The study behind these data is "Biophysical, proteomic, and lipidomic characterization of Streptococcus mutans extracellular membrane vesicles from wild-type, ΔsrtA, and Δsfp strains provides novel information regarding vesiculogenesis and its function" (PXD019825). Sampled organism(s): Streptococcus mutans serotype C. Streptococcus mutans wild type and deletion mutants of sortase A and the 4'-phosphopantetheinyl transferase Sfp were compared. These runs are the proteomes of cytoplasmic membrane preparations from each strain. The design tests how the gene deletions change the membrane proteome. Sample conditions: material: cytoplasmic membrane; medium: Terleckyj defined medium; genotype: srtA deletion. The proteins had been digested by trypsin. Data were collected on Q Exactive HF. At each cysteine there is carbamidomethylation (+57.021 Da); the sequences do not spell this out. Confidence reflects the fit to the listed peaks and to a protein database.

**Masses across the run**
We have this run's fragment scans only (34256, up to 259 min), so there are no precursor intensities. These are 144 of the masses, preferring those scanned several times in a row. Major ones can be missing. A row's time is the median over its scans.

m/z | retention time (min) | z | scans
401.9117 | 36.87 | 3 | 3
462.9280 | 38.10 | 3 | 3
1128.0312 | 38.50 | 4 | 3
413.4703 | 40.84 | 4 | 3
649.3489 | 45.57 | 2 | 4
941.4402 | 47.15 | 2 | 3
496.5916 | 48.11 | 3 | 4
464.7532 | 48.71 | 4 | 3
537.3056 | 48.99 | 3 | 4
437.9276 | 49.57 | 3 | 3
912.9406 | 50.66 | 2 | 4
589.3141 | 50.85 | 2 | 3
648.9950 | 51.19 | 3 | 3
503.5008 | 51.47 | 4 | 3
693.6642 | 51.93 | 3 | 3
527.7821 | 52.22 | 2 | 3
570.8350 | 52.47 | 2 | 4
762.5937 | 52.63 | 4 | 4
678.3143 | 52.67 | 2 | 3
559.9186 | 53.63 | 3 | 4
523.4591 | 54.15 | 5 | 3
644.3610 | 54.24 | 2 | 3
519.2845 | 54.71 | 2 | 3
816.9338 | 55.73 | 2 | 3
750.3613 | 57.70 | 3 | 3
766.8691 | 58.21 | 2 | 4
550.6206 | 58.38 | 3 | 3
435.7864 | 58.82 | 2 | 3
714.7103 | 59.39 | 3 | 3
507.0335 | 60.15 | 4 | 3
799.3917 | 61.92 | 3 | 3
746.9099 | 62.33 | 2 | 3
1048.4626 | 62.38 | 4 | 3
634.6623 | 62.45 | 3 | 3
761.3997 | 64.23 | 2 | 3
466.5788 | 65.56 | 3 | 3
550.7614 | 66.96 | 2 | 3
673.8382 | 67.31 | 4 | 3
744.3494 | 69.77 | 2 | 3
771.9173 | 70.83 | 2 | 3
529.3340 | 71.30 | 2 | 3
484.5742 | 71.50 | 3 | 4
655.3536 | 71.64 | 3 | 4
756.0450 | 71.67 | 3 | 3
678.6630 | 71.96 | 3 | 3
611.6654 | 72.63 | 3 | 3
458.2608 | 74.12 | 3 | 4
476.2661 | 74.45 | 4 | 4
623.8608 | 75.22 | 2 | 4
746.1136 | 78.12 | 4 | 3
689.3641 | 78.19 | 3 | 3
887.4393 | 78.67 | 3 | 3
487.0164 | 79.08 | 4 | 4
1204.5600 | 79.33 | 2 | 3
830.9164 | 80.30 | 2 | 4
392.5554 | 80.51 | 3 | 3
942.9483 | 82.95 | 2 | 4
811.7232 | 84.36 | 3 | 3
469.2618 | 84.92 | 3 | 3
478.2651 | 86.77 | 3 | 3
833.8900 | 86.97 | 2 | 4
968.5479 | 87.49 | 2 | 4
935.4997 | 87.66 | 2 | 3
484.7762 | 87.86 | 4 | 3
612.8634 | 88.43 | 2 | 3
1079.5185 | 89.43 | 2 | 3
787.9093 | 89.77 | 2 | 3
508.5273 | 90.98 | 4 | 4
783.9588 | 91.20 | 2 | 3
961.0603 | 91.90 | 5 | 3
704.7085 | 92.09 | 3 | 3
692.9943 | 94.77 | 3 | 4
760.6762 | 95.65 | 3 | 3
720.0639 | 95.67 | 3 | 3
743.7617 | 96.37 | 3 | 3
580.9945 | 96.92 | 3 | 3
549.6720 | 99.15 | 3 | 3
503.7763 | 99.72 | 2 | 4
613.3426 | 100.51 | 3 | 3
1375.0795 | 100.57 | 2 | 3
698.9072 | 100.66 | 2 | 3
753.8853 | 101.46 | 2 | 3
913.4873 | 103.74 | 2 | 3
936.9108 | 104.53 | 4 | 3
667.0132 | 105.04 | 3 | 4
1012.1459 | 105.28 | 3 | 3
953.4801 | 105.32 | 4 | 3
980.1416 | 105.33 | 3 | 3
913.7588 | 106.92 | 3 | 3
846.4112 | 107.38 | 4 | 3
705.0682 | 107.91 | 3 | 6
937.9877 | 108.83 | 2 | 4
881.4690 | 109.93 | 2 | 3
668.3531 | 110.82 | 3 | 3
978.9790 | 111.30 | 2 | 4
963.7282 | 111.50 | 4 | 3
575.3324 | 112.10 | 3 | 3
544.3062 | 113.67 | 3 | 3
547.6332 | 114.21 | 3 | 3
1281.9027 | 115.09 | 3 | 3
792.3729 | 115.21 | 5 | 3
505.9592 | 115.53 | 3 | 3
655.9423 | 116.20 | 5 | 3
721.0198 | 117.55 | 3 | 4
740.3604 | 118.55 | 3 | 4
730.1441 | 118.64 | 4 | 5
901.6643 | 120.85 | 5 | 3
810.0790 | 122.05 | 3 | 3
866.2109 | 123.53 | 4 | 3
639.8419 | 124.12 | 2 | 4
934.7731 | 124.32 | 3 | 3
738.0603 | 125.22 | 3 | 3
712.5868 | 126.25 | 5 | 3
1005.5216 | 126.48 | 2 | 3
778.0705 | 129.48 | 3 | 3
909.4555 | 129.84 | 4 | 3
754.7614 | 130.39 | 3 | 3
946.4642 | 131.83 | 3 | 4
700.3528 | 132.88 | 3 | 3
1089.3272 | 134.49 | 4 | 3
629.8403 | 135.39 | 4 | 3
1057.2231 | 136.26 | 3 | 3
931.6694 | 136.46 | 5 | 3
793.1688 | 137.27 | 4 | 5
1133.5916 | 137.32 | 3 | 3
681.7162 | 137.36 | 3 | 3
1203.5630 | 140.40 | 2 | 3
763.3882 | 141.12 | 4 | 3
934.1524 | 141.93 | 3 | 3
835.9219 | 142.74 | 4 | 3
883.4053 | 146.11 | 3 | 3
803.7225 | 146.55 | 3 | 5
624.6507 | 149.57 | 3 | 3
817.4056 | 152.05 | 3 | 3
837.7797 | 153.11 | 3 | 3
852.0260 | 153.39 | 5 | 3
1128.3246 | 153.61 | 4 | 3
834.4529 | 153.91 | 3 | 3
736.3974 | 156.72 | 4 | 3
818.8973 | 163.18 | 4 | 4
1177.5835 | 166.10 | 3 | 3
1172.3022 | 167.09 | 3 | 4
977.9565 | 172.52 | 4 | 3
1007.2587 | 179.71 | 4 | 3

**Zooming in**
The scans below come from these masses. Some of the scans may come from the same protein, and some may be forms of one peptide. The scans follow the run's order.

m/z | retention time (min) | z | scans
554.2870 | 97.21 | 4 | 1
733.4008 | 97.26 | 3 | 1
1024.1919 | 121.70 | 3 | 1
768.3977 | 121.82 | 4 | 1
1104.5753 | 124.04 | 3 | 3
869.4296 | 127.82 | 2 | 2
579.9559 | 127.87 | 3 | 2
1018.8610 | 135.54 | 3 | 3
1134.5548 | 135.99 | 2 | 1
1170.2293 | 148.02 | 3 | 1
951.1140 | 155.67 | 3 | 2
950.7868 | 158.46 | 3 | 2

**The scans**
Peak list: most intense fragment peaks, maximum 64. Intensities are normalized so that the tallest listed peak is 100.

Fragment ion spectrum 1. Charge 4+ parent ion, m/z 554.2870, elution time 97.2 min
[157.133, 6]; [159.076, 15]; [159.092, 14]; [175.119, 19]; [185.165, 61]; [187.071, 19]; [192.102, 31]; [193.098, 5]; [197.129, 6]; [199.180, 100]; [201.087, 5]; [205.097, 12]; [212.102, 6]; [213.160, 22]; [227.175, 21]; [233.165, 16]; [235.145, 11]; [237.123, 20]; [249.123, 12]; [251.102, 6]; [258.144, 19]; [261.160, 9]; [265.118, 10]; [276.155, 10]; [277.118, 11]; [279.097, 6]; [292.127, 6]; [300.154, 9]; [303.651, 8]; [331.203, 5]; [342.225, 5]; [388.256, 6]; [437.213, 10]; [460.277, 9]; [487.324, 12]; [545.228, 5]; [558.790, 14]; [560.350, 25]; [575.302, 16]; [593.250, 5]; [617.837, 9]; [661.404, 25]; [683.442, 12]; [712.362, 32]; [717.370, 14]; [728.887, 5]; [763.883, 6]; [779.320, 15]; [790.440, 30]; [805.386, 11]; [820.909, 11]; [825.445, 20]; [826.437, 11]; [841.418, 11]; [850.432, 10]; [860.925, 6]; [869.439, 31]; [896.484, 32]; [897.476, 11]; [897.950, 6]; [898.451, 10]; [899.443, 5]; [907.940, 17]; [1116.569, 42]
Identified fragments: none made
Candidates, best first: none found

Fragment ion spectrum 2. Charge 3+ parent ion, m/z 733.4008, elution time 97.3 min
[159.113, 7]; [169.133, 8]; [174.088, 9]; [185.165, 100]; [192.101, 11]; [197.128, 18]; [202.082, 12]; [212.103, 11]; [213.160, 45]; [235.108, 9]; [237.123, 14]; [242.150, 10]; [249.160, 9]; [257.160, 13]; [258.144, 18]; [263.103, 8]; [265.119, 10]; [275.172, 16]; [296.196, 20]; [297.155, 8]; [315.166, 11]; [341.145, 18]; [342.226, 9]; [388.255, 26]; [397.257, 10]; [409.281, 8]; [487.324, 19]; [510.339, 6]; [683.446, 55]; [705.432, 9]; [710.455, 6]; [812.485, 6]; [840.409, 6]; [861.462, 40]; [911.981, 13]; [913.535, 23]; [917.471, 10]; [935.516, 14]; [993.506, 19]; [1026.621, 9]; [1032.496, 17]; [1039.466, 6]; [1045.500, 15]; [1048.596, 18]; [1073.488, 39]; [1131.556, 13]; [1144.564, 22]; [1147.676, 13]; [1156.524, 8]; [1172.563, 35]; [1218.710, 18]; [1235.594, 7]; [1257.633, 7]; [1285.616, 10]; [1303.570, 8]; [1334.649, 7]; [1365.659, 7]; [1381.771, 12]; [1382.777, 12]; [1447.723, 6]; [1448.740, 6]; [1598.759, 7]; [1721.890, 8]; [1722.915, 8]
Identified fragments: none made
Candidates, best first: no reliable match

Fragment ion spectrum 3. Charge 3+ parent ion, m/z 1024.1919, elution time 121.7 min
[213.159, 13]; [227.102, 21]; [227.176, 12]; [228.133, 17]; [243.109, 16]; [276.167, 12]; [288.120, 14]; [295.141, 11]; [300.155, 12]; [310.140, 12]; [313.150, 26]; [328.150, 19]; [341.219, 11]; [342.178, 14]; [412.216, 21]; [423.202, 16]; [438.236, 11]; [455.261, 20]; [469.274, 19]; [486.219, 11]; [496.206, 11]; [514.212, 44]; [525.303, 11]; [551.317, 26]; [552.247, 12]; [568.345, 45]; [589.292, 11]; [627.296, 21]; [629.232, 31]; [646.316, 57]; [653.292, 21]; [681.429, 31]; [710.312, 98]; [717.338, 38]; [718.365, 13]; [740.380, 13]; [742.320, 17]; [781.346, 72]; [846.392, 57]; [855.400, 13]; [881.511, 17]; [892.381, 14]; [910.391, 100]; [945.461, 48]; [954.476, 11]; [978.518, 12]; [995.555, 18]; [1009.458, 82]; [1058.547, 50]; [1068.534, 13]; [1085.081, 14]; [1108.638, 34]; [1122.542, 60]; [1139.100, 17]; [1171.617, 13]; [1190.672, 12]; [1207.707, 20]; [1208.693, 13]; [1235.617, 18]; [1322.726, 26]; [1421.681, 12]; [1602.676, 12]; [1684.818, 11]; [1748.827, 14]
Identified fragments: y8 (910.391), y6 (710.312), y9 (1009.458), y7 (781.346), y10 (1122.542), y6-CH4SO (646.316), y8-CH4SO (846.392), y10-CH4SO (1058.547), y9-CH4SO (945.461), b5 (568.345), PETGE internal (514.212), b10 (1108.638), b6 (681.429), b12 (1322.726), b5-NH3 (551.317), PETGEI internal (627.296), PE internal (227.102), y5 (653.292), LNQV internal (455.261), b11 (1207.707), b4 (469.274), PET internal (328.150), b9 (995.555), y11 (1235.617), b8 (881.511), LN internal (228.133), NQ internal (243.109), y3 (423.202), NQV internal (342.178), ETG internal (288.120), y8-H2O (892.381), y16 (1748.827), VI internal (213.159), b11-NH3 (1190.672), y13 (1421.681), b2 (227.176), y2 (276.167), y4 (552.247), GEI internal (300.155), PET-H2O internal (310.140), b9-NH3 (978.518), y5-CH4SO (589.292), b3 (341.219)
Candidates, best first:
1. LLNQVIAENLVDPETGEILVEAGTEM[+15.9949]TR, almost certain

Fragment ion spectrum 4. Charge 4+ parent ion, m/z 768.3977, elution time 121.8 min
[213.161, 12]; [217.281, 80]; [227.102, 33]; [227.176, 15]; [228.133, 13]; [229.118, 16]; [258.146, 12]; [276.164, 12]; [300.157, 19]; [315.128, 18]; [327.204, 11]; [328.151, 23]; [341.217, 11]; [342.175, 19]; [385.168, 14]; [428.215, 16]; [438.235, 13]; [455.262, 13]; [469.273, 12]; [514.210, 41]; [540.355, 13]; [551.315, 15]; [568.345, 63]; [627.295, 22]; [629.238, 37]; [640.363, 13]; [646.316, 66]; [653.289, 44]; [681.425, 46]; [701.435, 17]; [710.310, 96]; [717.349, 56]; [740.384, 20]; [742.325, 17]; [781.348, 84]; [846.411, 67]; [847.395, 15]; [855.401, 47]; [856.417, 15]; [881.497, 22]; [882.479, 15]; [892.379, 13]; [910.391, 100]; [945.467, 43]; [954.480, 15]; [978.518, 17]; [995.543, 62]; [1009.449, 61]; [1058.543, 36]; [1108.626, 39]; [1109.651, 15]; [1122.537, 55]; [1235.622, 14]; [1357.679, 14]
Same neutral mass as scan 3, at another charge and at about the same time. Recurring here: scan 3's y2, y5, y6, y7, y8, y9, y10 and y11.
Identified fragments: y8 (910.391), y6 (710.310), y7 (781.348), y6-CH4SO (646.316), b5 (568.345), b9 (995.543), y9 (1009.449), y7-CH4SO (717.349), y10 (1122.537), b6 (681.425), y5 (653.289), PETGE internal (514.210), b10 (1108.626), y10-CH4SO (1058.543), PE internal (227.102), b8 (881.497), PETGEI internal (627.295), NQV internal (342.175), AEN internal (315.128), b9-NH3 (978.518), IAEN internal (428.215), VE internal (229.118), b2 (227.176), b5-NH3 (551.315), PETG internal (385.168), y13-CH4SO (1357.679), y11 (1235.622), y8-H2O (892.379), LN internal (228.133), b4 (469.273), y2 (276.164), b3 (341.217)
Candidates, best first:
1. LLNQVIAENLVDPETGEILVEAGTEM[+15.9949]TR, almost certain

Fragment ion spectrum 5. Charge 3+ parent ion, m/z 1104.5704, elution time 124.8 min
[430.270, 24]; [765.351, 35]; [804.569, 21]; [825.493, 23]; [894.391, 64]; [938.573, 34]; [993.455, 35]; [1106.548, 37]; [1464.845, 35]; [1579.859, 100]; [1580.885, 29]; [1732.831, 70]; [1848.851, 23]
Identified fragments: b14 (1579.859), y16 (1732.831), y8 (894.391), y10 (1106.548), b13 (1464.845), y7 (765.351), y9 (993.455), b8 (938.573), b7 (825.493)
Candidates, best first:
1. TRLLNQVIAENLVDPETGEILVEAGTEMTR, highly likely

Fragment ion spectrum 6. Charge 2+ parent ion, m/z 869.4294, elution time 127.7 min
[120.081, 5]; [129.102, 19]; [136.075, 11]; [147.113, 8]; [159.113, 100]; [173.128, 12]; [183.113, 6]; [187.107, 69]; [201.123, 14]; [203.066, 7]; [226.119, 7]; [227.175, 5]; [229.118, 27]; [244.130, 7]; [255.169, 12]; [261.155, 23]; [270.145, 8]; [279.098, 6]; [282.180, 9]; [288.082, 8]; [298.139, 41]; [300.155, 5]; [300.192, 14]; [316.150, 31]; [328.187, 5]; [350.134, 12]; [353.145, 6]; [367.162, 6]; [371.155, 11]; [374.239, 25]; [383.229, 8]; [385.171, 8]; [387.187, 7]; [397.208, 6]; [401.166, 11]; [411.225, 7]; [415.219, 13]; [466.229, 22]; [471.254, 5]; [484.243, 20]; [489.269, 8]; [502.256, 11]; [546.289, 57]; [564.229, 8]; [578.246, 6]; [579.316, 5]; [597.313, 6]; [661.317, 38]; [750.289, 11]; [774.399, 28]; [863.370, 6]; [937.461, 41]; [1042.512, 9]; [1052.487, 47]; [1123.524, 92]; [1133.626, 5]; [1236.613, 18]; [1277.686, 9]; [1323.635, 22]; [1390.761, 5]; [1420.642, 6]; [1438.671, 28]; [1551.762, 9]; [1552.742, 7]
Identified fragments: a2 (159.113), y10 (1123.524), b2 (187.107), y5 (546.289), y9 (1052.487), IDS-H2O internal (298.139), y8 (937.461), y6 (661.317), IDS internal (316.150), y13 (1438.671), y7 (774.399), ID internal (229.118), y3 (374.239), y2 (261.155), y12 (1323.635), b5-H2O (484.243), y1-H2O (129.102), y11 (1236.613), SI internal (201.123), b3 (300.192), b4 (415.219), ADY internal (350.134), SI-CO internal (173.128), immonium Y (136.075), LDGD internal (401.166), b5 (502.256), y14 (1551.762), b3-H2O (282.180), DGD internal (288.082), y1 (147.113), y4 (489.269), DS internal (203.066), DSIA internal (387.187), y2-NH3 (244.130), b4-H2O (397.208), SI-H2O internal (183.113), y13-H2O (1420.642), DY internal (279.098), IAD internal (300.155), y4-H2O (471.254), VID internal (328.187)
Candidates, best first:
1. SVIDSIADYLDGDLNK, almost certain

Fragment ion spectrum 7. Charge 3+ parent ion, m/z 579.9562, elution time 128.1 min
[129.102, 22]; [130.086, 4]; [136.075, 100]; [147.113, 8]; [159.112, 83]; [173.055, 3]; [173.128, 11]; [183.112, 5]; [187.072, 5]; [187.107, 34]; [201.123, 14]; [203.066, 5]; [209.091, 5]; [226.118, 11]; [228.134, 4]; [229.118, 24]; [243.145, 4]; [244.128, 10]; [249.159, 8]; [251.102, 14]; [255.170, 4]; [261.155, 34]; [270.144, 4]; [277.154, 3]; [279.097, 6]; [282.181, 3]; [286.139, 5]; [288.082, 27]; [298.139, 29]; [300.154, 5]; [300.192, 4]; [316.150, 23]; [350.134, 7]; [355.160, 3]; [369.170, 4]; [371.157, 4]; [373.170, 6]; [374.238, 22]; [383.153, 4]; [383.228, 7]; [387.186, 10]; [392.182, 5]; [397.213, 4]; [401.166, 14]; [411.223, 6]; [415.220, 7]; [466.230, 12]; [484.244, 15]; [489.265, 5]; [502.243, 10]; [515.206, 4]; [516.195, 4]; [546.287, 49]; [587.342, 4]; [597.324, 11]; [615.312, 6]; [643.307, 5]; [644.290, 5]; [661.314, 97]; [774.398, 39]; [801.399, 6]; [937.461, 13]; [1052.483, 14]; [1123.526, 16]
The same neutral mass as scan 6, in a different charge state and at about the same time. Shared peaks include that scan's y3, y4, y5, y6, y7, y8, y9 and y10.
Identified fragments: immonium Y (136.075), y6 (661.314), a2 (159.112), y5 (546.287), y7 (774.398), b2 (187.107), y2 (261.155), IDS-H2O internal (298.139), DGD internal (288.082), ID internal (229.118), IDS internal (316.150), y3 (374.238), y1-H2O (129.102), y10 (1123.526), b5-H2O (484.244), DY-CO internal (251.102), SI internal (201.123), LDGD internal (401.166), y9 (1052.483), y8 (937.461), b6-H2O (597.324), SI-CO internal (173.128), DSIA internal (387.186), y2-NH3 (244.128), YL-CO internal (249.159), y1 (147.113), b4 (415.220), ADY internal (350.134), b8 (801.399), DY internal (279.097), y6-H2O (643.307), y4 (489.265), y6-NH3 (644.290), DS internal (203.066), IAD internal (300.154), AD internal (187.072), SI-H2O internal (183.112), LDG internal (286.139), DYL internal (392.182), LN internal (228.134), b3 (300.192), y2-H2O (243.145), y1-NH3 (130.086), b3-H2O (282.181), DG internal (173.055), YL internal (277.154)
Candidates, best first:
1. SVIDSIADYLDGDLNK, almost certain

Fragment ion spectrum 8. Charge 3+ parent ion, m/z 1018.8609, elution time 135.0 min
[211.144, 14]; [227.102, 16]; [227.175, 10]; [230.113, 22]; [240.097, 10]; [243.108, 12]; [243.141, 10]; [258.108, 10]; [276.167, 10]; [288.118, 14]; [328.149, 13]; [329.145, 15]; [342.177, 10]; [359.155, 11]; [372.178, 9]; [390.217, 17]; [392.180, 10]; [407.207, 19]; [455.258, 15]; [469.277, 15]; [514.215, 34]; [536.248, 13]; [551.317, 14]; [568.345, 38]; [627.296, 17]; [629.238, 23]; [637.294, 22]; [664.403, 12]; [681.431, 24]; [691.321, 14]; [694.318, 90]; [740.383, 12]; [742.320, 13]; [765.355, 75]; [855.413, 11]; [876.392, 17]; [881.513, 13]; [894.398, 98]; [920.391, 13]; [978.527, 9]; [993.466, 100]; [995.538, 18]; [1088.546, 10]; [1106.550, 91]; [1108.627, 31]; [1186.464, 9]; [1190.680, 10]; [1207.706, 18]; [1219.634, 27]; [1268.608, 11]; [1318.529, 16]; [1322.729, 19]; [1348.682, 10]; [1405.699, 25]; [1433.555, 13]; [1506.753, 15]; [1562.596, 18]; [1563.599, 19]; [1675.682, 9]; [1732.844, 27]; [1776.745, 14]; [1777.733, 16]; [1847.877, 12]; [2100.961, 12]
Relative to scan 3, the neutral mass is about 15.99 Da lighter. The peaks in common include that scan's b4, b5, b6, b8, b10, b11, b12 and y2. Moved by the same mass: that scan's y3 to 407.207, y4 to 536.248, y5 to 637.294, y6 to 694.318, y7 to 765.355.
Identified fragments: y9 (993.466), y8 (894.398), y10 (1106.550), y6 (694.318), y7 (765.355), b5 (568.345), PETGE internal (514.215), b10 (1108.627), y16 (1732.844), y11 (1219.634), y13 (1405.699), b6 (681.431), AGT internal (230.113), y5 (637.294), b12 (1322.729), y3 (407.207), b11 (1207.706), PETGEI internal (627.296), y8-H2O (876.392), PE internal (227.102), b4 (469.277), LNQV internal (455.258), y14 (1506.753), b5-NH3 (551.317), ETG internal (288.118), PET internal (328.149), y4 (536.248), b8 (881.513), NQ internal (243.108), y17 (1847.877), b6-NH3 (664.403), EAGT internal (359.155), EAG-H2O internal (240.097), b11-NH3 (1190.680), b2 (227.175), NQV internal (342.177), y12 (1348.682), y2 (276.167), EAG internal (258.108), y10-H2O (1088.546), b9-NH3 (978.527)
Candidates, best first:
1. LLNQVIAENLVDPETGEILVEAGTEMTR, almost certain

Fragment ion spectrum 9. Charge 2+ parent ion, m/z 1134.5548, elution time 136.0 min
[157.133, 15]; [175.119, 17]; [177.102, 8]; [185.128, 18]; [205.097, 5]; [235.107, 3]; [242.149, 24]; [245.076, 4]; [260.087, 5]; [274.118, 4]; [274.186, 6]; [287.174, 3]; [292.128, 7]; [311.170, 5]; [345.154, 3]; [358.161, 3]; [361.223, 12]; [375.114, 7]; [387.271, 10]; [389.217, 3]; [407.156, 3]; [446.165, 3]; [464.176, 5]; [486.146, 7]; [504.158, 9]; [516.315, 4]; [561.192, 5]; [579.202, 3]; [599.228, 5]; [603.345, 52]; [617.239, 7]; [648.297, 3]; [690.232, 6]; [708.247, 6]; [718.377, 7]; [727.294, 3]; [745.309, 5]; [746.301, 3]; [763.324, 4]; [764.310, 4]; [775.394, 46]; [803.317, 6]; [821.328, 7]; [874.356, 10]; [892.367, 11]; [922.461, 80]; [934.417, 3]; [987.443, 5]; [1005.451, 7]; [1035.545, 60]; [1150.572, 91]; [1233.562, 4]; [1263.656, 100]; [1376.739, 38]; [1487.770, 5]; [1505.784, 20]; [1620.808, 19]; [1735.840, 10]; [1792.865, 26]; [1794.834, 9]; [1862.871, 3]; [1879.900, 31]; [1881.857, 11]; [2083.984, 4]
Identified fragments: y11 (1263.656), y10 (1150.572), y8 (922.461), y9 (1035.545), y5 (603.345), y7 (775.394), y12 (1376.739), y17 (1879.900), y16 (1792.865), b3 (242.149), y13 (1505.784), y14 (1620.808), b2 (185.128), y1 (175.119), a2 (157.133), a4 (361.223), b9 (892.367), y3 (387.271), y15 (1735.840), b9-H2O (874.356), GF-CO internal (177.102), GFS internal (292.128), SGDD internal (375.114), y6 (718.377), b10 (1005.451), y2 (274.186), y13-H2O (1487.770), b10-H2O (987.443), b8-H2O (745.309), GF internal (205.097), SGD internal (260.087), y19 (2083.984), GFS-H2O internal (274.118), DE internal (245.076), y4 (516.315), b12 (1233.562), b8 (763.324), b7 (648.297), b4 (389.217), DEI internal (358.161), y17-NH3 (1862.871), FSGD internal (407.156), FS internal (235.107)
Candidates, best first:
1. ALGFSGDDEIIDIFGDSELVR, almost certain

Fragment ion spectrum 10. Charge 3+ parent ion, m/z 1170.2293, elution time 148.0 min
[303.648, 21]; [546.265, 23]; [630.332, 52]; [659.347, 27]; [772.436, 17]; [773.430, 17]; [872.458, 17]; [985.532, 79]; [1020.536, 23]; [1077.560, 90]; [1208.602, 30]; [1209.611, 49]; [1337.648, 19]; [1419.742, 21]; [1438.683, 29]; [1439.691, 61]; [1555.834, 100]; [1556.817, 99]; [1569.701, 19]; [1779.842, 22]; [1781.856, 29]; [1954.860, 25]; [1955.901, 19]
Identified fragments: y10 (1077.560), y13 iso1 (1439.691), y11 iso1 (1209.611), y11 (1208.602), y13 (1438.683), y6 (659.347), y5 (546.265), y9 (1020.536), y16 (1779.842), y14 (1569.701), y12 (1337.648), y7 (772.436)
Candidates, best first:
1. ETGEIKTQEVFFGDFPLMTEMGTFIINGAER as its M+1 isotope, more likely than not
2. ETGEIKTQ[+0.9840]EVFFGDFPLMTEMGTFIINGAER, less likely
A deamidated peptide is hard to tell from a heavier isotope of the unmodified one.

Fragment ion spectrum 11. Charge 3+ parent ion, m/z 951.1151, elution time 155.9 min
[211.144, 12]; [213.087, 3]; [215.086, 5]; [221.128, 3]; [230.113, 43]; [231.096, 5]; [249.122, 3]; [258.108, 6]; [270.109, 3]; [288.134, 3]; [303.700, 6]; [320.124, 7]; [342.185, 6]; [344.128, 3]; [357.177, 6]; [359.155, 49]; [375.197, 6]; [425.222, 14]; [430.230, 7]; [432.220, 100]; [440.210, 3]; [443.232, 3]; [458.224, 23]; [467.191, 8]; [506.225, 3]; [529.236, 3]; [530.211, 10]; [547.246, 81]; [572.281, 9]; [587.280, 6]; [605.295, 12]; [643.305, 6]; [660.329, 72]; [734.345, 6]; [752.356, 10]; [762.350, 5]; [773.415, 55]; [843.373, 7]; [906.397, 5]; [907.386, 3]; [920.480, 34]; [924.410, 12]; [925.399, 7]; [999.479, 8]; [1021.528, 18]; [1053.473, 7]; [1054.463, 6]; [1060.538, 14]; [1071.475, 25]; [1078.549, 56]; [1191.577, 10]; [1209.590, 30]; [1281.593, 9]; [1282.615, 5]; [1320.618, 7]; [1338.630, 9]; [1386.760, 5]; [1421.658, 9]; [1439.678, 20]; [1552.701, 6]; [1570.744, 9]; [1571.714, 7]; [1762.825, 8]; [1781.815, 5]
Identified fragments: y4 (432.220), y5 (547.246), y6 (660.329), y10 (1078.549), y7 (773.415), b3 (359.155), b2 (230.113), y8 (920.480), y11 (1209.590), b9 (1071.475), b4 (458.224), y13 (1439.678), y9 (1021.528), y10-H2O (1060.538), b8 (924.410), PL internal (211.144), b5 (605.295), y11-H2O (1191.577), b6 (752.356), y12 (1338.630), y13-H2O (1421.658), FFGD internal (467.191), b9-H2O (1053.473), FGD internal (320.124), a4 (430.230), y12-H2O (1320.618), PLM internal (342.185), y14-H2O (1552.701), b5-H2O (587.280), QEV internal (357.177), y3 (375.197), QE internal (258.108), y6-NH3 (643.305), b6-H2O (734.345), b8-H2O (906.397), TE internal (231.096), b8-NH3 (907.386), TF-CO internal (221.128), y5-H2O (529.236), TF internal (249.122), b2-NH3 (213.087), PLMT internal (443.232), b4-H2O (440.210)
Candidates, best first:
1. TQEVFFGDFPLMTEMGTFIIN[+0.9840]GAER, almost certain

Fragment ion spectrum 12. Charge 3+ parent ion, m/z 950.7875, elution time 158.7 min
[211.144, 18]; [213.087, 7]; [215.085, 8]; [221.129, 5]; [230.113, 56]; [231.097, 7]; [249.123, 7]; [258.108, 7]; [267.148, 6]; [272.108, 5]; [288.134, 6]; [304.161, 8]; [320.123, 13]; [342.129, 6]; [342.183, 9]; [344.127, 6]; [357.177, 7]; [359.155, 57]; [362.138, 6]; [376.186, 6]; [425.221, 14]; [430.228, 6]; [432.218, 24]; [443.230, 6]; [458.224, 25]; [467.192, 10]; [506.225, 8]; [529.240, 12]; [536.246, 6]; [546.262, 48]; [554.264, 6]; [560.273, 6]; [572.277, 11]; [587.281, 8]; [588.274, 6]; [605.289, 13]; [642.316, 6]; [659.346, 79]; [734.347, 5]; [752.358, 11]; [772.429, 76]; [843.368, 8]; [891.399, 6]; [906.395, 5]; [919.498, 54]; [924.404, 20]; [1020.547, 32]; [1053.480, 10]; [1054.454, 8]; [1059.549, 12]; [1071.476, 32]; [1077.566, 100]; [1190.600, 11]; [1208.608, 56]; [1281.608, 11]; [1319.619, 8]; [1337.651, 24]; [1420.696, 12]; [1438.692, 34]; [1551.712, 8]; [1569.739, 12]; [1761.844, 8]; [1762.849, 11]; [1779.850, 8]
Relative to scan 11, the neutral mass is about 0.98 Da lighter. The peaks in common include that scan's b2, b3, b4, b5, b6, b8, b9 and y4. Moved by the same mass: scan 11's y5 to 546.262, y6 to 659.346, y7 to 772.429, y8 to 919.498, y9 to 1020.547.
Identified fragments: y10 (1077.566), y6 (659.346), y7 (772.429), b3 (359.155), y11 (1208.608), b2 (230.113), y8 (919.498), y5 (546.262), y13 (1438.692), y9 (1020.547), b9 (1071.476), b4 (458.224), y4 (432.218), y12 (1337.651), b8 (924.404), PL internal (211.144), b5 (605.289), FGD internal (320.123), y13-H2O (1420.696), y14 (1569.739), y5-NH3 (529.240), y10-H2O (1059.549), y11-H2O (1190.600), b6 (752.358), y16-NH3 (1762.849), PLMTE internal (572.277), b11 (1281.608), FFGD internal (467.192), PLM internal (342.183), y2 (304.161), b9-NH3 (1054.454), y14-H2O (1551.712), b5-H2O (587.281), QEV internal (357.177), QE internal (258.108), b2-NH3 (213.087), TE internal (231.097), TF internal (249.123), b3-NH3 (342.129), PLMT internal (443.230), MTE internal (362.138), a4 (430.228), y6-NH3 (642.316), EVF internal (376.186), MTE-H2O internal (344.127), b6-H2O (734.347), b8-H2O (906.395), TF-CO internal (221.129)
Candidates, best first:
1. TQEVFFGDFPLMTEMGTFIINGAER, almost certain

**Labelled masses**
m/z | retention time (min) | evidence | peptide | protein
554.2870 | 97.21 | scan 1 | no label | -
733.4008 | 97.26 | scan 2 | no label | -
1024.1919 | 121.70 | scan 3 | LLNQVIAENLVDPETGEILVEAGTEM[+15.9949]TR | rpoB
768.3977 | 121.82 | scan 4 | LLNQVIAENLVDPETGEILVEAGTEM[+15.9949]TR | rpoB
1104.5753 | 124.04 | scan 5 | TRLLNQVIAENLVDPETGEILVEAGTEMTR | rpoB
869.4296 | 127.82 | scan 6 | SVIDSIADYLDGDLNK | rpoB
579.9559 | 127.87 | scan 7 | SVIDSIADYLDGDLNK | rpoB
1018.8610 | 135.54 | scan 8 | LLNQVIAENLVDPETGEILVEAGTEMTR | rpoB
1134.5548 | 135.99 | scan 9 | ALGFSGDDEIIDIFGDSELVR | rpoB
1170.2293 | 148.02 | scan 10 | ETGEIKTQEVFFGDFPLMTEMGTFIINGAER as its M+1 isotope (uncertain) | rpoB
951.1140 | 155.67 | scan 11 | TQEVFFGDFPLMTEMGTFIIN[+0.9840]GAER | rpoB
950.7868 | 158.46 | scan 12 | TQEVFFGDFPLMTEMGTFIINGAER | rpoB

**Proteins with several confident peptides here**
- Scans 3, 4, 5, 6, 7, 8, 9, 10, 11 and 12: 6 peptides of DNA-directed RNA polymerase subunit beta (rpoB, Q8DS46). These scans cover residues 102-132, 198-218 and 288-333 of its 1187 residues.